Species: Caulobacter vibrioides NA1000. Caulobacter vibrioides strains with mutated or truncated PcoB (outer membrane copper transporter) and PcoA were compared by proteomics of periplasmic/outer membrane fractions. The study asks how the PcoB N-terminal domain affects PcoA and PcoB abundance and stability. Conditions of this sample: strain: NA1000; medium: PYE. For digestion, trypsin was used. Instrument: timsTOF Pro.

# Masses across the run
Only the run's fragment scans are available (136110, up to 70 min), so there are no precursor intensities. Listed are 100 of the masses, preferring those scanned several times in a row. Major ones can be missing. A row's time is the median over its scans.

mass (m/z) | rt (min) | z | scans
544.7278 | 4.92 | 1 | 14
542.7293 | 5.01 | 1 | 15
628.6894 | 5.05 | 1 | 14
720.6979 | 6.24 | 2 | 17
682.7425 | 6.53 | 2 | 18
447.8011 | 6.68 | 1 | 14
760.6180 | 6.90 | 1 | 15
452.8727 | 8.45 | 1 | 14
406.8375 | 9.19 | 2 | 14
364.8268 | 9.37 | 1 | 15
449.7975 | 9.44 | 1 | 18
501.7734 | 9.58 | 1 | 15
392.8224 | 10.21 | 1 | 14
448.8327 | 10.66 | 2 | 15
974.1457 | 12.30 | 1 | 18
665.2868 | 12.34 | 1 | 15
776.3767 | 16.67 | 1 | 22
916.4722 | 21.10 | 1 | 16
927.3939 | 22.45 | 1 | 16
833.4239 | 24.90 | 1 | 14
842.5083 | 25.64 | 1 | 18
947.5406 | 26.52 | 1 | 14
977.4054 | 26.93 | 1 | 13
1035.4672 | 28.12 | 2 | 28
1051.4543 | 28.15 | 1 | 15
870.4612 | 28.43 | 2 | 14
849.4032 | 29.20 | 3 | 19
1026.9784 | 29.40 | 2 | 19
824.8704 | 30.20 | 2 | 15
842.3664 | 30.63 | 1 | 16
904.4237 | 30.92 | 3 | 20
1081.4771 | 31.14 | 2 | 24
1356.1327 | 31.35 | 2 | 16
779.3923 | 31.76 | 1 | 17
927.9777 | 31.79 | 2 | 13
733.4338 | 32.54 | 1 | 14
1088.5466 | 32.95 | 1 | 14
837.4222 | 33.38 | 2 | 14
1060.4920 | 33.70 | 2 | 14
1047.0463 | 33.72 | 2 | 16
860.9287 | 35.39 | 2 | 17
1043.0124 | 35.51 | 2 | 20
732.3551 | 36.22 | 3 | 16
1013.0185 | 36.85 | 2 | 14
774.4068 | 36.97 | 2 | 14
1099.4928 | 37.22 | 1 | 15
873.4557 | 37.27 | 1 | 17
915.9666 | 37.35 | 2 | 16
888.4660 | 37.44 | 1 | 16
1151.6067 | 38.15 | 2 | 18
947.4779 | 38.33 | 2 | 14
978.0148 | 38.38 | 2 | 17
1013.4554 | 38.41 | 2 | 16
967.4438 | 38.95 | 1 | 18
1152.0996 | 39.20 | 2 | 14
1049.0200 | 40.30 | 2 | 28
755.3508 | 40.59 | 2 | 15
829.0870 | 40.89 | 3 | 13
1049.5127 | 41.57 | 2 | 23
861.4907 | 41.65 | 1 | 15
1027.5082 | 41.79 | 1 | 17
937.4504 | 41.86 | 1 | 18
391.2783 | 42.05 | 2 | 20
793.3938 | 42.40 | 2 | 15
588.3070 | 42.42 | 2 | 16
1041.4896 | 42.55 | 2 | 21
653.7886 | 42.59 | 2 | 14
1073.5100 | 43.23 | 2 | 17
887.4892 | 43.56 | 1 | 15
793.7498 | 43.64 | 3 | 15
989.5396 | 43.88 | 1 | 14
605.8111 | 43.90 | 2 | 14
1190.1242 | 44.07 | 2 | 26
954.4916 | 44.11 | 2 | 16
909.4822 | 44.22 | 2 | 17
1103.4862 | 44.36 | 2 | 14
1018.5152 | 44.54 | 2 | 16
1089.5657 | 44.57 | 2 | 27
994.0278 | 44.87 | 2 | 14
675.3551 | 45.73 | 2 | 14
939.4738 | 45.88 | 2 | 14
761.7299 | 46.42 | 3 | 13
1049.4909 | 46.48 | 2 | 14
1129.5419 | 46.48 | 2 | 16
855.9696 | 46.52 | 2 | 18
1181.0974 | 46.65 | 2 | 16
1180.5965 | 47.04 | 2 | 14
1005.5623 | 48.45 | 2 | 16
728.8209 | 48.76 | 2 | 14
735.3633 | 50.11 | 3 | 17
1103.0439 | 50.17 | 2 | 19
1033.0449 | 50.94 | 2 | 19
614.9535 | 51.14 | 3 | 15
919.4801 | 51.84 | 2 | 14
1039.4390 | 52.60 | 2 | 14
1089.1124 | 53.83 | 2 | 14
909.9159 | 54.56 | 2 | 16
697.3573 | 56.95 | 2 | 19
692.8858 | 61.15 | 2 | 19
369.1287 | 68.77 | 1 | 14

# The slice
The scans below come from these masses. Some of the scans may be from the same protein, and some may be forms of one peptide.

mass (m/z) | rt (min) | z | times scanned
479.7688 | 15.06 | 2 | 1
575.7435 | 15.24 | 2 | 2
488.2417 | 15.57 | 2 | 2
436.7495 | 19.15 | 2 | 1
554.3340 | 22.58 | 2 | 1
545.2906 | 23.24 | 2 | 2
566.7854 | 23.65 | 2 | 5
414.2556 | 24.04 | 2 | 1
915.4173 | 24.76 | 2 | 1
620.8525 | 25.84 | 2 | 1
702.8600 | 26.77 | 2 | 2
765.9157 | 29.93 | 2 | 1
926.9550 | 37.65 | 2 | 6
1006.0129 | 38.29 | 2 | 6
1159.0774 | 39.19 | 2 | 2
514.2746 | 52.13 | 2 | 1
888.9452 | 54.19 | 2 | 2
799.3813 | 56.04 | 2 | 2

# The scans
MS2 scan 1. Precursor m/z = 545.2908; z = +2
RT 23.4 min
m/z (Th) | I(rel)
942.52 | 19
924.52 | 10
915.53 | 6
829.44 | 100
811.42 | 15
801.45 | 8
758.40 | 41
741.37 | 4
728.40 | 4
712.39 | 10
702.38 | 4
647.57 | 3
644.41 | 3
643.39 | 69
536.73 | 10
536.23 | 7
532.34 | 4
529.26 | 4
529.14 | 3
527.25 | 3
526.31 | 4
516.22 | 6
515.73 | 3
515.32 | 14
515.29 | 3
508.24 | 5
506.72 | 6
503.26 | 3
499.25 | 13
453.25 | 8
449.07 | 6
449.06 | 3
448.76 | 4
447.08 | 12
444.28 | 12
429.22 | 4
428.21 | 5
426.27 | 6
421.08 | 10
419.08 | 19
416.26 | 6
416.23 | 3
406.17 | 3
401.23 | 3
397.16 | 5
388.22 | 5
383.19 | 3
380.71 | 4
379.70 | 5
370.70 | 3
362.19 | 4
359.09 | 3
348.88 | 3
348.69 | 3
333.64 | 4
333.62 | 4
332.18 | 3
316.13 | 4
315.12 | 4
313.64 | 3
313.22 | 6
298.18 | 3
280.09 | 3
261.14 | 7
Assignments:
261.14 → y2
332.18 → y3
444.28 → b4
515.32 → b5
643.39 → b6
758.40 → b7
379.70 → b7^2
829.44 → b8
942.52 → b9
426.27 → b4-H2O
741.37 → b7-NH3
370.70 → b7-H2O^2
811.42 → b8-H2O
924.52 → b9-H2O
Candidates: {"KTTIAQDALE": "very high, 99%"}
From: OmpH-like outer membrane protein (CCNA_01991, A0A0H3C992)

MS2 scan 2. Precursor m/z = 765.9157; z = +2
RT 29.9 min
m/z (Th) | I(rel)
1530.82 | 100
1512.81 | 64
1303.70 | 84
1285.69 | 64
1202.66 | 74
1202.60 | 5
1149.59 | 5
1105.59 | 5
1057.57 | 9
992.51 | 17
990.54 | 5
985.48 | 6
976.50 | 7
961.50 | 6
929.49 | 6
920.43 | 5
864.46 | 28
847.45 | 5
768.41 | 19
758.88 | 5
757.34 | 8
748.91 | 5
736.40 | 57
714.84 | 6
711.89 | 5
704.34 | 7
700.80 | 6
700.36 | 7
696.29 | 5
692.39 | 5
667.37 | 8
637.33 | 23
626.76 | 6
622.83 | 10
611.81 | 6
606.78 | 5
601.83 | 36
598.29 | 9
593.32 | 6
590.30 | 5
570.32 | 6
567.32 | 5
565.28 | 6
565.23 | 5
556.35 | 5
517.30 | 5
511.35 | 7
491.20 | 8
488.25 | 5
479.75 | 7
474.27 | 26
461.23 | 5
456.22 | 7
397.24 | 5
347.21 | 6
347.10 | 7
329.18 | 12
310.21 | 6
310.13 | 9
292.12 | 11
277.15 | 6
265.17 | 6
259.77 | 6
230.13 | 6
Assignments:
474.27 → y4
637.33 → y5
736.40 → y6
864.46 → y7
992.51 → y8
1105.59 → y9
1202.66 → y10
601.83 → y10^2
1303.70 → y11
329.18 → b3
667.37 → b6
1057.57 → b9
488.25 → y8-NH3^2
593.32 → y10-NH3^2
1285.69 → y11-H2O
700.36 → y12-H2O^2
1530.82 → precursor
Candidates: {"LNTPIQQVYQAQK": "very high, 99%"}
From: OmpH-like outer membrane protein (CCNA_01991, A0A0H3C992)

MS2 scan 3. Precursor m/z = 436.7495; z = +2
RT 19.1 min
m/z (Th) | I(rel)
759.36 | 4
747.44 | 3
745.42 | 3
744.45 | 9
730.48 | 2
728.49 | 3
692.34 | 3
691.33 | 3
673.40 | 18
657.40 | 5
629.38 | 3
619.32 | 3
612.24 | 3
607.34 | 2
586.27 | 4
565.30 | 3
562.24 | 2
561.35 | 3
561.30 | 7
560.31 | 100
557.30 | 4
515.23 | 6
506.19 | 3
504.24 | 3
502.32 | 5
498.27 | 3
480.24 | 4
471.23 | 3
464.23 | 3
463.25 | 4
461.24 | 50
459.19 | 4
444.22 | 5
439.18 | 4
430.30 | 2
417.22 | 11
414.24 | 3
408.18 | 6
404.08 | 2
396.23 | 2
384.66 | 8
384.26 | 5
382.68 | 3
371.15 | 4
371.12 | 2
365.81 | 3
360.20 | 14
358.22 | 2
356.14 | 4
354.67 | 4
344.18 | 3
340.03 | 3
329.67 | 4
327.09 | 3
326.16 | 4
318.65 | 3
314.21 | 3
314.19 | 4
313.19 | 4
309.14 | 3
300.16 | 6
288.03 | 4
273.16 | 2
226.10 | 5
Assignments:
360.20 → y4
461.24 → y5
560.31 → y6
673.40 → y7
313.19 → b4
444.22 → y5-NH3
314.21 → internal LVT
Candidates: {"GAALVTGAGR": "very high, 99%"}
From: SDR pteridine reductase (CCNA_00422, A0A0H3C5D6)

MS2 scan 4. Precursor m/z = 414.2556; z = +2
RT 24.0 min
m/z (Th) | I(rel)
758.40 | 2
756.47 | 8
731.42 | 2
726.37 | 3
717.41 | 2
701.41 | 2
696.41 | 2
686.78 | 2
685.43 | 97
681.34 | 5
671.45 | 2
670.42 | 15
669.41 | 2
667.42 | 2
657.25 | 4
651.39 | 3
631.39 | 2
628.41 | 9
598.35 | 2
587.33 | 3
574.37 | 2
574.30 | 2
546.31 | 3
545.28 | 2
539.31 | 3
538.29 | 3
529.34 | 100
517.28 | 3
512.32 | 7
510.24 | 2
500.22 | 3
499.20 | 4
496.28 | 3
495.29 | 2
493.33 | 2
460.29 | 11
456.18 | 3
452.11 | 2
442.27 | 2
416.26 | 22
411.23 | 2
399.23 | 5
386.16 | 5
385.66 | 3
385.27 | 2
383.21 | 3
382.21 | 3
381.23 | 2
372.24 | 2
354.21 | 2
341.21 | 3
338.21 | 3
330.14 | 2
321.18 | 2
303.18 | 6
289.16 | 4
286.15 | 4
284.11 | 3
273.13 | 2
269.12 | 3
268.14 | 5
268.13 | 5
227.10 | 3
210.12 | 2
Assignments:
303.18 → y2
416.26 → y3
529.34 → y4
628.41 → y5
685.43 → y6
756.47 → y7
286.15 → y2-NH3
399.23 → y3-NH3
512.32 → y4-NH3
Candidates: {"AAGVLLQR": "very high, 99%"}
From: SDR pteridine reductase (CCNA_00422, A0A0H3C5D6)

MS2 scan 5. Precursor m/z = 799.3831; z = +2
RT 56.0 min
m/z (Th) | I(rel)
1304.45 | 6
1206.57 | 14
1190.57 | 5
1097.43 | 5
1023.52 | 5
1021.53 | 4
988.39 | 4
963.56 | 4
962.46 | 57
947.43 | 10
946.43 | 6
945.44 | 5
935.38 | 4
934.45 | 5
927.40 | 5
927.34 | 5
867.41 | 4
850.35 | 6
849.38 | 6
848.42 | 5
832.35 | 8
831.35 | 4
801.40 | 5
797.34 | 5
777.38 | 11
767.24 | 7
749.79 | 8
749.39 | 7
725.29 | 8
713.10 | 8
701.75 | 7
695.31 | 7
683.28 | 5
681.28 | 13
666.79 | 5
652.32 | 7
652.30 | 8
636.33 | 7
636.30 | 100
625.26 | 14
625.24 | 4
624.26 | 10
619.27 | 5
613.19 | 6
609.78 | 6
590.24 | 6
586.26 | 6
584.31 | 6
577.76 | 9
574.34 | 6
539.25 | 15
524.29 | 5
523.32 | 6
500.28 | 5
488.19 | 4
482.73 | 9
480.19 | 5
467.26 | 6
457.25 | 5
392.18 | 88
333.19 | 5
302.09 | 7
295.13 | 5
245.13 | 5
Assignments:
295.13 → y2
392.18 → y3
539.25 → y4
636.30 → y5
749.39 → y6
624.26 → b6
681.28 → b7
849.38 → b9
962.46 → b10
1206.57 → b12
831.35 → b9-H2O
832.35 → b9-NH3
945.44 → b10-NH3
Candidates: {"NAPPDEGPAIPFPFE": "very high, 99%"}
From: L-serine dehydratase (CCNA_03206, A0A0H3CB11)

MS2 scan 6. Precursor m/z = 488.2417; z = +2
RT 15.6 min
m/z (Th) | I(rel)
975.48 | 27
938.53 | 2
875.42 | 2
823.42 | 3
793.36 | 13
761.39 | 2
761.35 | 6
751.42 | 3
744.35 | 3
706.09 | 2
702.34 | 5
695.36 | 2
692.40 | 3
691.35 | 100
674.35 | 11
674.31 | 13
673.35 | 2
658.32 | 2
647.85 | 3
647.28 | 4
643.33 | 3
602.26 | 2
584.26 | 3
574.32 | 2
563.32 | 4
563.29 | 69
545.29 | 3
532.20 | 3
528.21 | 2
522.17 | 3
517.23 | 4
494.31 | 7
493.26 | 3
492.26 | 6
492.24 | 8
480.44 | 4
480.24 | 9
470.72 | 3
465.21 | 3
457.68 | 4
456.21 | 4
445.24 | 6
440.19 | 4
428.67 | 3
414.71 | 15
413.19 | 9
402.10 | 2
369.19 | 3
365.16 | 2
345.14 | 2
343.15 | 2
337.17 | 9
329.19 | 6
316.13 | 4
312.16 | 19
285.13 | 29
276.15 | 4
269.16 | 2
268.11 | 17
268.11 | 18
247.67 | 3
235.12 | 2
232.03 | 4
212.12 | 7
Assignments:
329.19 → y3
492.26 → y4
563.29 → y5
691.35 → y6
414.71 → y7^2
285.13 → b2
413.19 → b3
647.28 → b5
744.35 → b6
312.16 → y3-NH3
674.31 → y6-NH3
975.48 → precursor
Candidates: {"FHQAYPGR": "very high, 99%"}
From: Uncharacterized isomerase CC_3221 (CC_3221, Q9A3I3)

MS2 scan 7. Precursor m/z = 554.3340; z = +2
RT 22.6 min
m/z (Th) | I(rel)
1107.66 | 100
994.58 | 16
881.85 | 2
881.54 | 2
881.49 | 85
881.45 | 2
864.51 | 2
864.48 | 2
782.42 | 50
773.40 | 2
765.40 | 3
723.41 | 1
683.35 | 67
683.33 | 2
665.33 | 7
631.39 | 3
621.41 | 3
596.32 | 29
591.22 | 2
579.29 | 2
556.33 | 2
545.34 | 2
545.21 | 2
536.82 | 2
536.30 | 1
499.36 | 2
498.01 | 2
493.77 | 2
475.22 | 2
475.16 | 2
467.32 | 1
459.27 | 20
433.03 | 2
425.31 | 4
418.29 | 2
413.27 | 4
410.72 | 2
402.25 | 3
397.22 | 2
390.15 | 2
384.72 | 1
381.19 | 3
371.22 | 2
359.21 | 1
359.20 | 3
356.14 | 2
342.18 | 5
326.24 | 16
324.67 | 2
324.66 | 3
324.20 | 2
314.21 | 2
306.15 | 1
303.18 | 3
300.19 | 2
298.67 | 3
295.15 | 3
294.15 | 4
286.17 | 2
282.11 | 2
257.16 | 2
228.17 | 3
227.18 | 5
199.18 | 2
Assignments:
303.18 → y3
402.25 → y4
459.27 → y5
596.32 → y6
298.67 → y6^2
683.35 → y7
342.18 → y7^2
782.42 → y8
881.49 → y9
994.58 → y10
227.18 → b2
326.24 → b3
425.31 → b4
579.29 → y6-NH3
765.40 → y8-NH3
864.48 → y9-NH3
631.39 → b6-H2O
199.18 → a2
545.34 → precursor-H2O^2
1107.66 → precursor
294.15 → internal HGV
381.19 → internal VSHG
Candidates: {"LIVVSHGVAGR": "very high, 99%"}
From: Phosphoglycerate mutase family protein (CCNA_01413, A0A0H3C7A6)

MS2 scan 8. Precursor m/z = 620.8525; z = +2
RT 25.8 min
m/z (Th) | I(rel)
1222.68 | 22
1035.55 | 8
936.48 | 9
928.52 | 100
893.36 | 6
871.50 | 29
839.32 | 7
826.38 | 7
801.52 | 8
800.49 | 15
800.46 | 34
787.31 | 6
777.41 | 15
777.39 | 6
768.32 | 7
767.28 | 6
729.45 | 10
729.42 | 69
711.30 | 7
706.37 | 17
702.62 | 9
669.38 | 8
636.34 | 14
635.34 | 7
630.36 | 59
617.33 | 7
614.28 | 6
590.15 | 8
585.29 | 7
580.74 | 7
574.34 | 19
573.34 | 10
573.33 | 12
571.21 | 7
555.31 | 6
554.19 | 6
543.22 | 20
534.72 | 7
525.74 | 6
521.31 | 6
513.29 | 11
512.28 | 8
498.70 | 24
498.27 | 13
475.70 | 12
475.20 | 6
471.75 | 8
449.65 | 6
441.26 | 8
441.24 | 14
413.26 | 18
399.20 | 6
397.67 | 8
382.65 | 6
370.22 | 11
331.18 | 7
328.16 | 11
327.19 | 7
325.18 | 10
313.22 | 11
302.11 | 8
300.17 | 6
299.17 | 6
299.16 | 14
Assignments:
573.33 → y7
630.36 → y8
729.42 → y9
800.46 → y10
871.50 → y11
928.52 → y12
521.31 → y13^2
441.24 → b6
512.28 → b7
299.17 → internal GAAV
Candidates: {"GAAIGAAVGGAAGAVK": "high, 90%"}
From: Outer membrane protein (CCNA_03669, A0A0H3CC64)

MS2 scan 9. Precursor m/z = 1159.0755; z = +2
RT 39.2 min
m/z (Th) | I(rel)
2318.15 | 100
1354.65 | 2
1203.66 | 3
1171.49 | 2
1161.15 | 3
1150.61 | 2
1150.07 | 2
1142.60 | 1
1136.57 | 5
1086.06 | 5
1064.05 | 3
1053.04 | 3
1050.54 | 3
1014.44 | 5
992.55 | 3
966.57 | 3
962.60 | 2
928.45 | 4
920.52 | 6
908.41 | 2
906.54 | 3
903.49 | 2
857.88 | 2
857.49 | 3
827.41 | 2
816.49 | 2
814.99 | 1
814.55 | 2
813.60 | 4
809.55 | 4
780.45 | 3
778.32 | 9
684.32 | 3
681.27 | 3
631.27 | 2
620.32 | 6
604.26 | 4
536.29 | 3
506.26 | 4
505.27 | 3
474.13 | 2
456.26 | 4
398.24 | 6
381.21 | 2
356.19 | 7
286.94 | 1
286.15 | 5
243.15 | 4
Assignments:
681.27 → y6
778.32 → y7
398.24 → b4
920.52 → b10
381.21 → b4-NH3
903.49 → b10-NH3
1150.07 → precursor-H2O^2
Candidates: {"VNAIGPGPTLPSVHQAPGEFEAE": "low, 60%", "none of these": "low, 40%"}
From: SDR pteridine reductase (CCNA_00422, A0A0H3C5D6), if the peptide is right

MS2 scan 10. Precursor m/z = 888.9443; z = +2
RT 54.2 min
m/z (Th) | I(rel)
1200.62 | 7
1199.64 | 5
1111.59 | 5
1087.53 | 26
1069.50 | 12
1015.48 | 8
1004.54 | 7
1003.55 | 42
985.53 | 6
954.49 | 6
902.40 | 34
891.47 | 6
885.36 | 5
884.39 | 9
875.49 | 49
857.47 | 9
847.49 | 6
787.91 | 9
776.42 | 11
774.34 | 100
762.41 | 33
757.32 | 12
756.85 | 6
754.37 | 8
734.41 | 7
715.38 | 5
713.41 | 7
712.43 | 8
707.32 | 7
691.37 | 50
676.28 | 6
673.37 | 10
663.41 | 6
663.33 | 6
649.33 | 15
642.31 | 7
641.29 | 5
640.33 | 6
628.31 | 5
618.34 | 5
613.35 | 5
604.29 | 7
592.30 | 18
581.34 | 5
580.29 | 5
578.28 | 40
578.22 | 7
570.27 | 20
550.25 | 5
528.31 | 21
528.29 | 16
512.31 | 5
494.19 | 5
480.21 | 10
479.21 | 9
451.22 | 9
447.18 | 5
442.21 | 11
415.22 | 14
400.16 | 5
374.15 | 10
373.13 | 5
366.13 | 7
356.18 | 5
Assignments:
447.18 → y4
578.22 → y5
774.34 → y7
902.40 → y8
1015.48 → y9
366.13 → b3
479.21 → b4
578.28 → b5
691.37 → b6
762.41 → b7
875.49 → b8
1003.55 → b9
757.32 → y7-NH3
884.39 → y8-H2O
885.36 → y8-NH3
1069.50 → y10-NH3
857.47 → b8-H2O
985.53 → b9-H2O
451.22 → a4
734.41 → a7
847.49 → a8
374.15 → internal MNQ
415.22 → internal SDLV
442.21 → internal PVMN
570.27 → internal PVMNQ
Candidates: {"YSDLVIALQPVMNQAD": "very high, 99%"}
From: Uncharacterized protein (CCNA_01505, A0A0H3C6S9)

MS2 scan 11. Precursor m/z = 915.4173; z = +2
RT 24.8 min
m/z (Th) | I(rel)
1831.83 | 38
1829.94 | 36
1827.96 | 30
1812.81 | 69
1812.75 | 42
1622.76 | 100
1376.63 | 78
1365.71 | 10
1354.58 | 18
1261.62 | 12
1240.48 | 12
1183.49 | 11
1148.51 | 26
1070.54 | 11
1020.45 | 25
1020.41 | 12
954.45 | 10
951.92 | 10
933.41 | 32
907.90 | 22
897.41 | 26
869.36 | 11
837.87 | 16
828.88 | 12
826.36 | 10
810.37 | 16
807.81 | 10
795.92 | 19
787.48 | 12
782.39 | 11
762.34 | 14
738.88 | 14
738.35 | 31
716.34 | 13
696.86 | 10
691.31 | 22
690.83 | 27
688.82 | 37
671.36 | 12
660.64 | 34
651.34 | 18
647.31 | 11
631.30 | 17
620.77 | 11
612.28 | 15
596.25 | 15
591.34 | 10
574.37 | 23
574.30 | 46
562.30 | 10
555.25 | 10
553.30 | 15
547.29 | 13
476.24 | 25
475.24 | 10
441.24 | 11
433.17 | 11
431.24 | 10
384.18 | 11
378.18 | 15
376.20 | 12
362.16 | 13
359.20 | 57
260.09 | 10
Assignments:
359.20 → y3
691.31 → y6
762.34 → y7
933.41 → y9
1020.45 → y10
1183.49 → y11
620.77 → y12^2
1354.58 → y13
476.24 → b5
647.31 → b7
810.37 → b8
897.41 → b9
Candidates: {"GVTFANGYSGNATC[Carbamidomethyl]APSR": "high, 85%", "none of these": "very low, 15%"}
From: Arylsulfatase family protein (CCNA_01230, A0A0H3C7G1)

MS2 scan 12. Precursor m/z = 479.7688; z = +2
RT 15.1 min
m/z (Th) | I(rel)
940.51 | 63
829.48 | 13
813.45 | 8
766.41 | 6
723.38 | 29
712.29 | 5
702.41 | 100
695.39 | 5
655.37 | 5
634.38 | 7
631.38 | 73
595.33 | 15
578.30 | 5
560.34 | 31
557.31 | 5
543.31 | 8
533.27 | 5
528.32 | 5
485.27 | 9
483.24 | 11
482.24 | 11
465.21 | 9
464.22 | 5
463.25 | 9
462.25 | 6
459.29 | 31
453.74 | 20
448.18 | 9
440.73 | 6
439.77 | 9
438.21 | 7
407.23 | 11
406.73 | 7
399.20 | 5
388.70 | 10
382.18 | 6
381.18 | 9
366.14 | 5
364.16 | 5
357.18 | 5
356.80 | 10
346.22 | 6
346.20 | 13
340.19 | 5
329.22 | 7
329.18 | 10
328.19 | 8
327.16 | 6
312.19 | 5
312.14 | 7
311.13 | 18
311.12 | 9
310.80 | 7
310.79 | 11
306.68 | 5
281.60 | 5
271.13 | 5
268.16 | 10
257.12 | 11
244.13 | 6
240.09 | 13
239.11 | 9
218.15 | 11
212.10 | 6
Assignments:
218.15 → y2
459.29 → y4
560.34 → y5
631.38 → y6
702.41 → y7
329.18 → y3-NH3
543.31 → y5-NH3
813.45 → y8-NH3
406.73 → y8-H2O^2
239.11 → b2-H2O
240.09 → b2-NH3
311.13 → b3-NH3
381.18 → b4-H2O
482.24 → b5-H2O
723.38 → b7-H2O
Candidates: {"QQAATLQAK": "very high, 99%"}
From: OmpH-like outer membrane protein (CCNA_01991, A0A0H3C992)

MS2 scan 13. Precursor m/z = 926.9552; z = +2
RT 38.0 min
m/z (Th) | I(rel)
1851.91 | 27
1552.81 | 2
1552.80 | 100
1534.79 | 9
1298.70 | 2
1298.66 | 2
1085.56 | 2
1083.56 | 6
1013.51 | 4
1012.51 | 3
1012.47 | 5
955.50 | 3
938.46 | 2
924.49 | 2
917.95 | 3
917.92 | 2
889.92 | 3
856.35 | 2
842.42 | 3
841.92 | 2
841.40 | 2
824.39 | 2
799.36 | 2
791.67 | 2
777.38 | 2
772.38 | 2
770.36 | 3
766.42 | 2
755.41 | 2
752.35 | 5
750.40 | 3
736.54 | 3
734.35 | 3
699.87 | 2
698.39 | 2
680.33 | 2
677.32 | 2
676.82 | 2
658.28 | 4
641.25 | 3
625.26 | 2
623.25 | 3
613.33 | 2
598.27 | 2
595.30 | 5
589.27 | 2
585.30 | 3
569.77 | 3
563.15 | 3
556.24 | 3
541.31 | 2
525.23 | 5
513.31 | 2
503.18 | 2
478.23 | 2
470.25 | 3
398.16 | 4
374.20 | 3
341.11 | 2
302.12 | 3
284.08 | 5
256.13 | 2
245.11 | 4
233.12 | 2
Assignments:
595.30 → y5
955.50 → y8
1012.51 → y9
1083.56 → y10
699.87 → y13^2
1552.80 → y15
398.16 → b4
556.24 → b6
770.36 → b8
841.40 → b9
1012.47 → b11
938.46 → y8-NH3
1534.79 → y15-H2O
284.08 → b3-NH3
752.35 → b8-H2O
824.39 → b9-NH3
917.95 → precursor-H2O^2
1013.51 → y9 13C
Candidates: {"NGEPGTTIAGNFVYVDAK": "very high, 99%"}
From: Uncharacterized protein (CCNA_01505, A0A0H3C6S9)

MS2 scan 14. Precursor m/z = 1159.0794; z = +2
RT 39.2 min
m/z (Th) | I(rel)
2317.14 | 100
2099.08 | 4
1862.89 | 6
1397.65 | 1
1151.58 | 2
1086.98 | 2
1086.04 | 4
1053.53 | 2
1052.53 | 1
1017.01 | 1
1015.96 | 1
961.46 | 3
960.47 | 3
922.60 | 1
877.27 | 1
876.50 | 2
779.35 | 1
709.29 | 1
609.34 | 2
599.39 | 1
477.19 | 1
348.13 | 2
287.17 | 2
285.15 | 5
Assignments:
348.13 → y3
1397.65 → y13
1862.89 → y18
960.47 → y19^2
1017.01 → y20^2
1052.53 → y21^2
285.15 → b3
609.34 → b7
2099.08 → b21
477.19 → y4-H2O
Candidates: {"VNAIGPGPTLPSVHQAPGEFEAE": "high, 90%"}
From: SDR pteridine reductase (CCNA_00422, A0A0H3C5D6)

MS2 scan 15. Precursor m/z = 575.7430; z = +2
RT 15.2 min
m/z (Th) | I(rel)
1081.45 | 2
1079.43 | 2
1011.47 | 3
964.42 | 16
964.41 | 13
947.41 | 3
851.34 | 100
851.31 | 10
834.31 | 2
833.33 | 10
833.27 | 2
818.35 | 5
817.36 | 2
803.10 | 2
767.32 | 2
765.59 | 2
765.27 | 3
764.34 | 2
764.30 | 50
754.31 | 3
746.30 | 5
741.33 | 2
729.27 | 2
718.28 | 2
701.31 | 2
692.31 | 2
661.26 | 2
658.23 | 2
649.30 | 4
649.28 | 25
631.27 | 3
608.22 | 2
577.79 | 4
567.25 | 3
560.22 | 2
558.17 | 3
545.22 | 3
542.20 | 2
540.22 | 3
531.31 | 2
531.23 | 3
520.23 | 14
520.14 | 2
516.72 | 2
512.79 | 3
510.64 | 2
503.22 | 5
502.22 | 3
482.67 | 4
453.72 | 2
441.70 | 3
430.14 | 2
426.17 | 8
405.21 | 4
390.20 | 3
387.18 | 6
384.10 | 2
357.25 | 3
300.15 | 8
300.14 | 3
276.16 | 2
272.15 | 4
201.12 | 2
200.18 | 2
Assignments:
276.16 → y2
405.21 → y3
520.23 → y4
649.28 → y5
764.30 → y6
851.34 → y7
426.17 → y7^2
964.42 → y8
1079.43 → y9
540.22 → y9^2
300.15 → b3
387.18 → b4
502.22 → b5
631.27 → b6
503.22 → y4-NH3
746.30 → y6-H2O
833.33 → y7-H2O
834.31 → y7-NH3
947.41 → y8-NH3
531.23 → y9-H2O^2
201.12 → internal LS
Candidates: {"ADLSDEDETR": "very high, 99%"}
From: SDR pteridine reductase (CCNA_00422, A0A0H3C5D6)

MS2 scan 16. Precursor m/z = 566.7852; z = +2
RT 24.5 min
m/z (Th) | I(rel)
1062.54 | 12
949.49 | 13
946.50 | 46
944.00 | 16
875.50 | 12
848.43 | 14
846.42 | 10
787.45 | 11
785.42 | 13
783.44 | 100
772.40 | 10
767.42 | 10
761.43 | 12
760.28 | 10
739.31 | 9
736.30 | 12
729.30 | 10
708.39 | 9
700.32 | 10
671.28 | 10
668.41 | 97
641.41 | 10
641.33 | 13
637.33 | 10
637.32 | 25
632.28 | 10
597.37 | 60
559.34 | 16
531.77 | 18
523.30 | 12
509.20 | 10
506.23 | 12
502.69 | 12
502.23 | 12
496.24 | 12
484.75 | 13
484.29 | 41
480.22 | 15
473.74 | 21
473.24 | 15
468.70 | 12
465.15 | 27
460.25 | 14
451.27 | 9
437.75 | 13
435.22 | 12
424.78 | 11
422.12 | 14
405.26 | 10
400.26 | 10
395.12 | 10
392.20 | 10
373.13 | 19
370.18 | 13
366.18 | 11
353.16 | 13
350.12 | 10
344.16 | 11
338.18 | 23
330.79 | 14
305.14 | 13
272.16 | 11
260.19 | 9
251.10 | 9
Assignments:
260.19 → y2
484.29 → y4
597.37 → y5
668.41 → y6
783.44 → y7
946.50 → y8
473.74 → y8^2
465.15 → b4
736.30 → b7
272.16 → internal ALS
338.18 → internal LSH
Candidates: {"ADYDALSHIK": "very high, 99%"}
From: Arylsulfatase family protein (CCNA_01230, A0A0H3C7G1)

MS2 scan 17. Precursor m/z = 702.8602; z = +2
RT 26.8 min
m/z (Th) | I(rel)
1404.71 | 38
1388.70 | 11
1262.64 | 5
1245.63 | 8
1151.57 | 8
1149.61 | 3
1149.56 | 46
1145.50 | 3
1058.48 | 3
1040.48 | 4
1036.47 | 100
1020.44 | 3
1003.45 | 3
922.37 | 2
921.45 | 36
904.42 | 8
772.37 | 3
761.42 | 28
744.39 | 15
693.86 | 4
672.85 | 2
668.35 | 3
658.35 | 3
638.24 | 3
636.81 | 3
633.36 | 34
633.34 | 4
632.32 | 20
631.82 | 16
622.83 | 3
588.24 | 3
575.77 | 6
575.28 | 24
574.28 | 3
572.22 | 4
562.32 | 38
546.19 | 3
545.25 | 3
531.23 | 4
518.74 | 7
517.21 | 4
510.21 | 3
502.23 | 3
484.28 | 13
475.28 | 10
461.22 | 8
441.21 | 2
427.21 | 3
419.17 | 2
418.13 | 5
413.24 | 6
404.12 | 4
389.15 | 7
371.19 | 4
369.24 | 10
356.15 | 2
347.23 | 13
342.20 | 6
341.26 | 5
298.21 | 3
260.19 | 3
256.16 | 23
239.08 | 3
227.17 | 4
Assignments:
347.23 → y3
475.28 → y4
562.32 → y5
633.36 → y6
761.42 → y7
921.45 → y8
461.22 → y8^2
1036.47 → y9
518.74 → y9^2
1149.56 → y10
575.28 → y10^2
1262.64 → y11
631.82 → y11^2
256.16 → b3
369.24 → b4
484.28 → b5
772.37 → b7
1058.48 → b10
744.39 → y7-NH3
904.42 → y8-NH3
1245.63 → y11-NH3
622.83 → y11-H2O^2
658.35 → y12-H2O^2
1040.48 → b10-H2O
341.26 → a4
693.86 → precursor-H2O^2
1404.71 → precursor
298.21 → internal ALL
342.20 → internal LLD
389.15 → internal LDC[Carbamidomethyl]
404.12 → internal DC[Carbamidomethyl]Q
413.24 → internal ALLD
517.21 → internal LDC[Carbamidomethyl]Q
632.32 → y11^2 13C
Candidates: {"AALLDC[Carbamidomethyl]QASQSLK": "very high, 99%"}
From: L-serine dehydratase (CCNA_03206, A0A0H3CB11)

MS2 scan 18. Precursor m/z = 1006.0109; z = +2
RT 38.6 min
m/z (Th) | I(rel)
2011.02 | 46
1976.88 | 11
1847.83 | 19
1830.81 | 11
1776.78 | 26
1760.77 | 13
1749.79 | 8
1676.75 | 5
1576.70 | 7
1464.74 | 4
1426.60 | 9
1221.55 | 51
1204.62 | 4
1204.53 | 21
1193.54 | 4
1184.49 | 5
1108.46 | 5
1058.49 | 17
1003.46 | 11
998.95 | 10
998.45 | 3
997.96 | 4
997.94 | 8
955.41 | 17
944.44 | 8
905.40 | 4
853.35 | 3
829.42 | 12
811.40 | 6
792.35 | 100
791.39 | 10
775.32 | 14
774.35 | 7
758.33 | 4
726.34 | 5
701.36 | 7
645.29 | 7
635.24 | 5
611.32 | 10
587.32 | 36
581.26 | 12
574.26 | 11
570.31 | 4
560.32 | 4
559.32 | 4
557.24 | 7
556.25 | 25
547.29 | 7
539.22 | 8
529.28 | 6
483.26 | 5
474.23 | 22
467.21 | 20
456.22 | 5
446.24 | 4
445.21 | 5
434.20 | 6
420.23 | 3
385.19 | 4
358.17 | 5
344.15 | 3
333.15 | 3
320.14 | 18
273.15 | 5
Assignments: none made
Candidates: unknown

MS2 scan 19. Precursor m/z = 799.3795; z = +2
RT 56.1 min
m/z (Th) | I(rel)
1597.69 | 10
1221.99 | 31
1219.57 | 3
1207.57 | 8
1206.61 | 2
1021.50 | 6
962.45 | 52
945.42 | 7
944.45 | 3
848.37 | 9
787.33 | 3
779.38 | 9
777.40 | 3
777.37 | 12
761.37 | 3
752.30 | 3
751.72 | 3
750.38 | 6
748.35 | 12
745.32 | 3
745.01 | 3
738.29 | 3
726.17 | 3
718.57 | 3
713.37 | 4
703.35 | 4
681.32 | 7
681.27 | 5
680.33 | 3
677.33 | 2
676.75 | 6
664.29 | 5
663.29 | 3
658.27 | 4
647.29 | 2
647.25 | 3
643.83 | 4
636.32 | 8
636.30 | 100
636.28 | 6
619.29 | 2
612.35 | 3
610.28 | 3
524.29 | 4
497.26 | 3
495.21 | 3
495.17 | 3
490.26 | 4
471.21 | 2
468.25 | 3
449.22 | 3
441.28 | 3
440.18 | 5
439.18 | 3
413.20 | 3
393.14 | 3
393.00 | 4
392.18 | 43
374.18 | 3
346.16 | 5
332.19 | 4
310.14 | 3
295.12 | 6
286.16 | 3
Assignments:
392.18 → y3
636.30 → y5
495.21 → b5
962.45 → b10
374.18 → y3-H2O
944.45 → b10-H2O
945.42 → b10-NH3
310.14 → internal PPD
Candidates: {"NAPPDEGPAIPFPFE": "low, 40%", "none of these": "low, 60%"}
From: L-serine dehydratase (CCNA_03206, A0A0H3CB11), if the peptide is right

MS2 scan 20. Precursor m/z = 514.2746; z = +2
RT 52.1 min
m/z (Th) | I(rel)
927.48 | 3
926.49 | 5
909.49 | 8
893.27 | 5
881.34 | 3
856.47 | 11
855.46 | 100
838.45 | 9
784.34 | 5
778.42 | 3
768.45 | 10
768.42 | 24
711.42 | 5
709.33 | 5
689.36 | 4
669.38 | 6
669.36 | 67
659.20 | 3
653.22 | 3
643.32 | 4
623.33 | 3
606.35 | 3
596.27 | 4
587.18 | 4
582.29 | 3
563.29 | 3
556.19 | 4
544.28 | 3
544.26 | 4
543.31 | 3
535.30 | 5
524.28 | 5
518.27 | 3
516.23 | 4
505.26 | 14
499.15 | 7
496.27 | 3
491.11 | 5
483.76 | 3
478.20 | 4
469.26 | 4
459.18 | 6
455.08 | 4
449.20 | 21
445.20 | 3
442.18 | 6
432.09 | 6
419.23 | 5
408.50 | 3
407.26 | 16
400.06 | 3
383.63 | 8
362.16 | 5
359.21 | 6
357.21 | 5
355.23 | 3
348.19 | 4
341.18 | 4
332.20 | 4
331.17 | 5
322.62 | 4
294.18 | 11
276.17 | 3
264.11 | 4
Assignments:
294.18 → y2
407.26 → y3
669.36 → y5
768.42 → y6
855.46 → y7
926.49 → y8
276.17 → y2-H2O
419.23 → y7-H2O^2
341.18 → b4-H2O
505.26 → precursor-H2O^2
449.20 → internal SVFD
Candidates: {"TASVFDLFK": "very high, 99%"}
From: L-serine dehydratase (CCNA_03206, A0A0H3CB11)

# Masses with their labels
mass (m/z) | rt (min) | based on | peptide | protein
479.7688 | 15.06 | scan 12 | QQAATLQAK | OmpH-like outer membrane protein (A0A0H3C992)
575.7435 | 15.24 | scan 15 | ADLSDEDETR | SDR pteridine reductase (A0A0H3C5D6)
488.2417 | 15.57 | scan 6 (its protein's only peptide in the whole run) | FHQAYPGR | CC_3221 (rests on one peptide)
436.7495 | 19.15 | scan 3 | GAALVTGAGR | SDR pteridine reductase (A0A0H3C5D6)
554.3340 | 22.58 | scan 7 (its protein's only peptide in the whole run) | LIVVSHGVAGR | Phosphoglycerate mutase family protein (A0A0H3C7A6) (rests on one peptide)
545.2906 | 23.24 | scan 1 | KTTIAQDALE | OmpH-like outer membrane protein (A0A0H3C992)
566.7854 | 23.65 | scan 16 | ADYDALSHIK | Arylsulfatase family protein (A0A0H3C7G1)
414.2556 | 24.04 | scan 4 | AAGVLLQR | SDR pteridine reductase (A0A0H3C5D6)
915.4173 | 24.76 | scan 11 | GVTFANGYSGNATC[Carbamidomethyl]APSR | Arylsulfatase family protein (A0A0H3C7G1)
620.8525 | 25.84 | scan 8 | GAAIGAAVGGAAGAVK | Outer membrane protein (A0A0H3CC64)
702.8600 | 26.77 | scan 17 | AALLDC[Carbamidomethyl]QASQSLK | L-serine dehydratase (A0A0H3CB11)
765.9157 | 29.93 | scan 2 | LNTPIQQVYQAQK | OmpH-like outer membrane protein (A0A0H3C992)
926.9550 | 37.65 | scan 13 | NGEPGTTIAGNFVYVDAK | Uncharacterized protein (A0A0H3C6S9)
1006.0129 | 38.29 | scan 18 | unknown | -
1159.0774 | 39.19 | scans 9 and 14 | VNAIGPGPTLPSVHQAPGEFEAE | SDR pteridine reductase (A0A0H3C5D6)
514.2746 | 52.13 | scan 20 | TASVFDLFK | L-serine dehydratase (A0A0H3CB11)
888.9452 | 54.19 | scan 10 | YSDLVIALQPVMNQAD | Uncharacterized protein (A0A0H3C6S9)
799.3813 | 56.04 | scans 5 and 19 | NAPPDEGPAIPFPFE | L-serine dehydratase (A0A0H3CB11)

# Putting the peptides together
- Scans 1, 2 and 12: 3 peptides of OmpH-like outer membrane protein (CCNA_01991, A0A0H3C992). These scans cover residues 96-114 and 144-156 of its 212 residues.
- Scans 3, 4, 14 and 15: 4 peptides of SDR pteridine reductase (CCNA_00422, A0A0H3C5D6). These scans cover residues 5-14, 61-70 and 177-207 of its 250 residues. Scan 9 may belong here too.
- Scans 5, 17 and 20: 3 peptides of L-serine dehydratase (CCNA_03206, A0A0H3CB11). These scans cover residues 2-10, 86-98 and 162-176 of its 462 residues. Scan 19 may belong here too.
- Scans 10 and 13: 2 peptides of Uncharacterized protein (CCNA_01505, A0A0H3C6S9). These scans cover residues 22-39 and 85-100 of its 100 residues.
- Scans 11 and 16: 2 peptides of Arylsulfatase family protein (CCNA_01230, A0A0H3C7G1). These scans cover residues 102-119 and 310-319 of its 551 residues.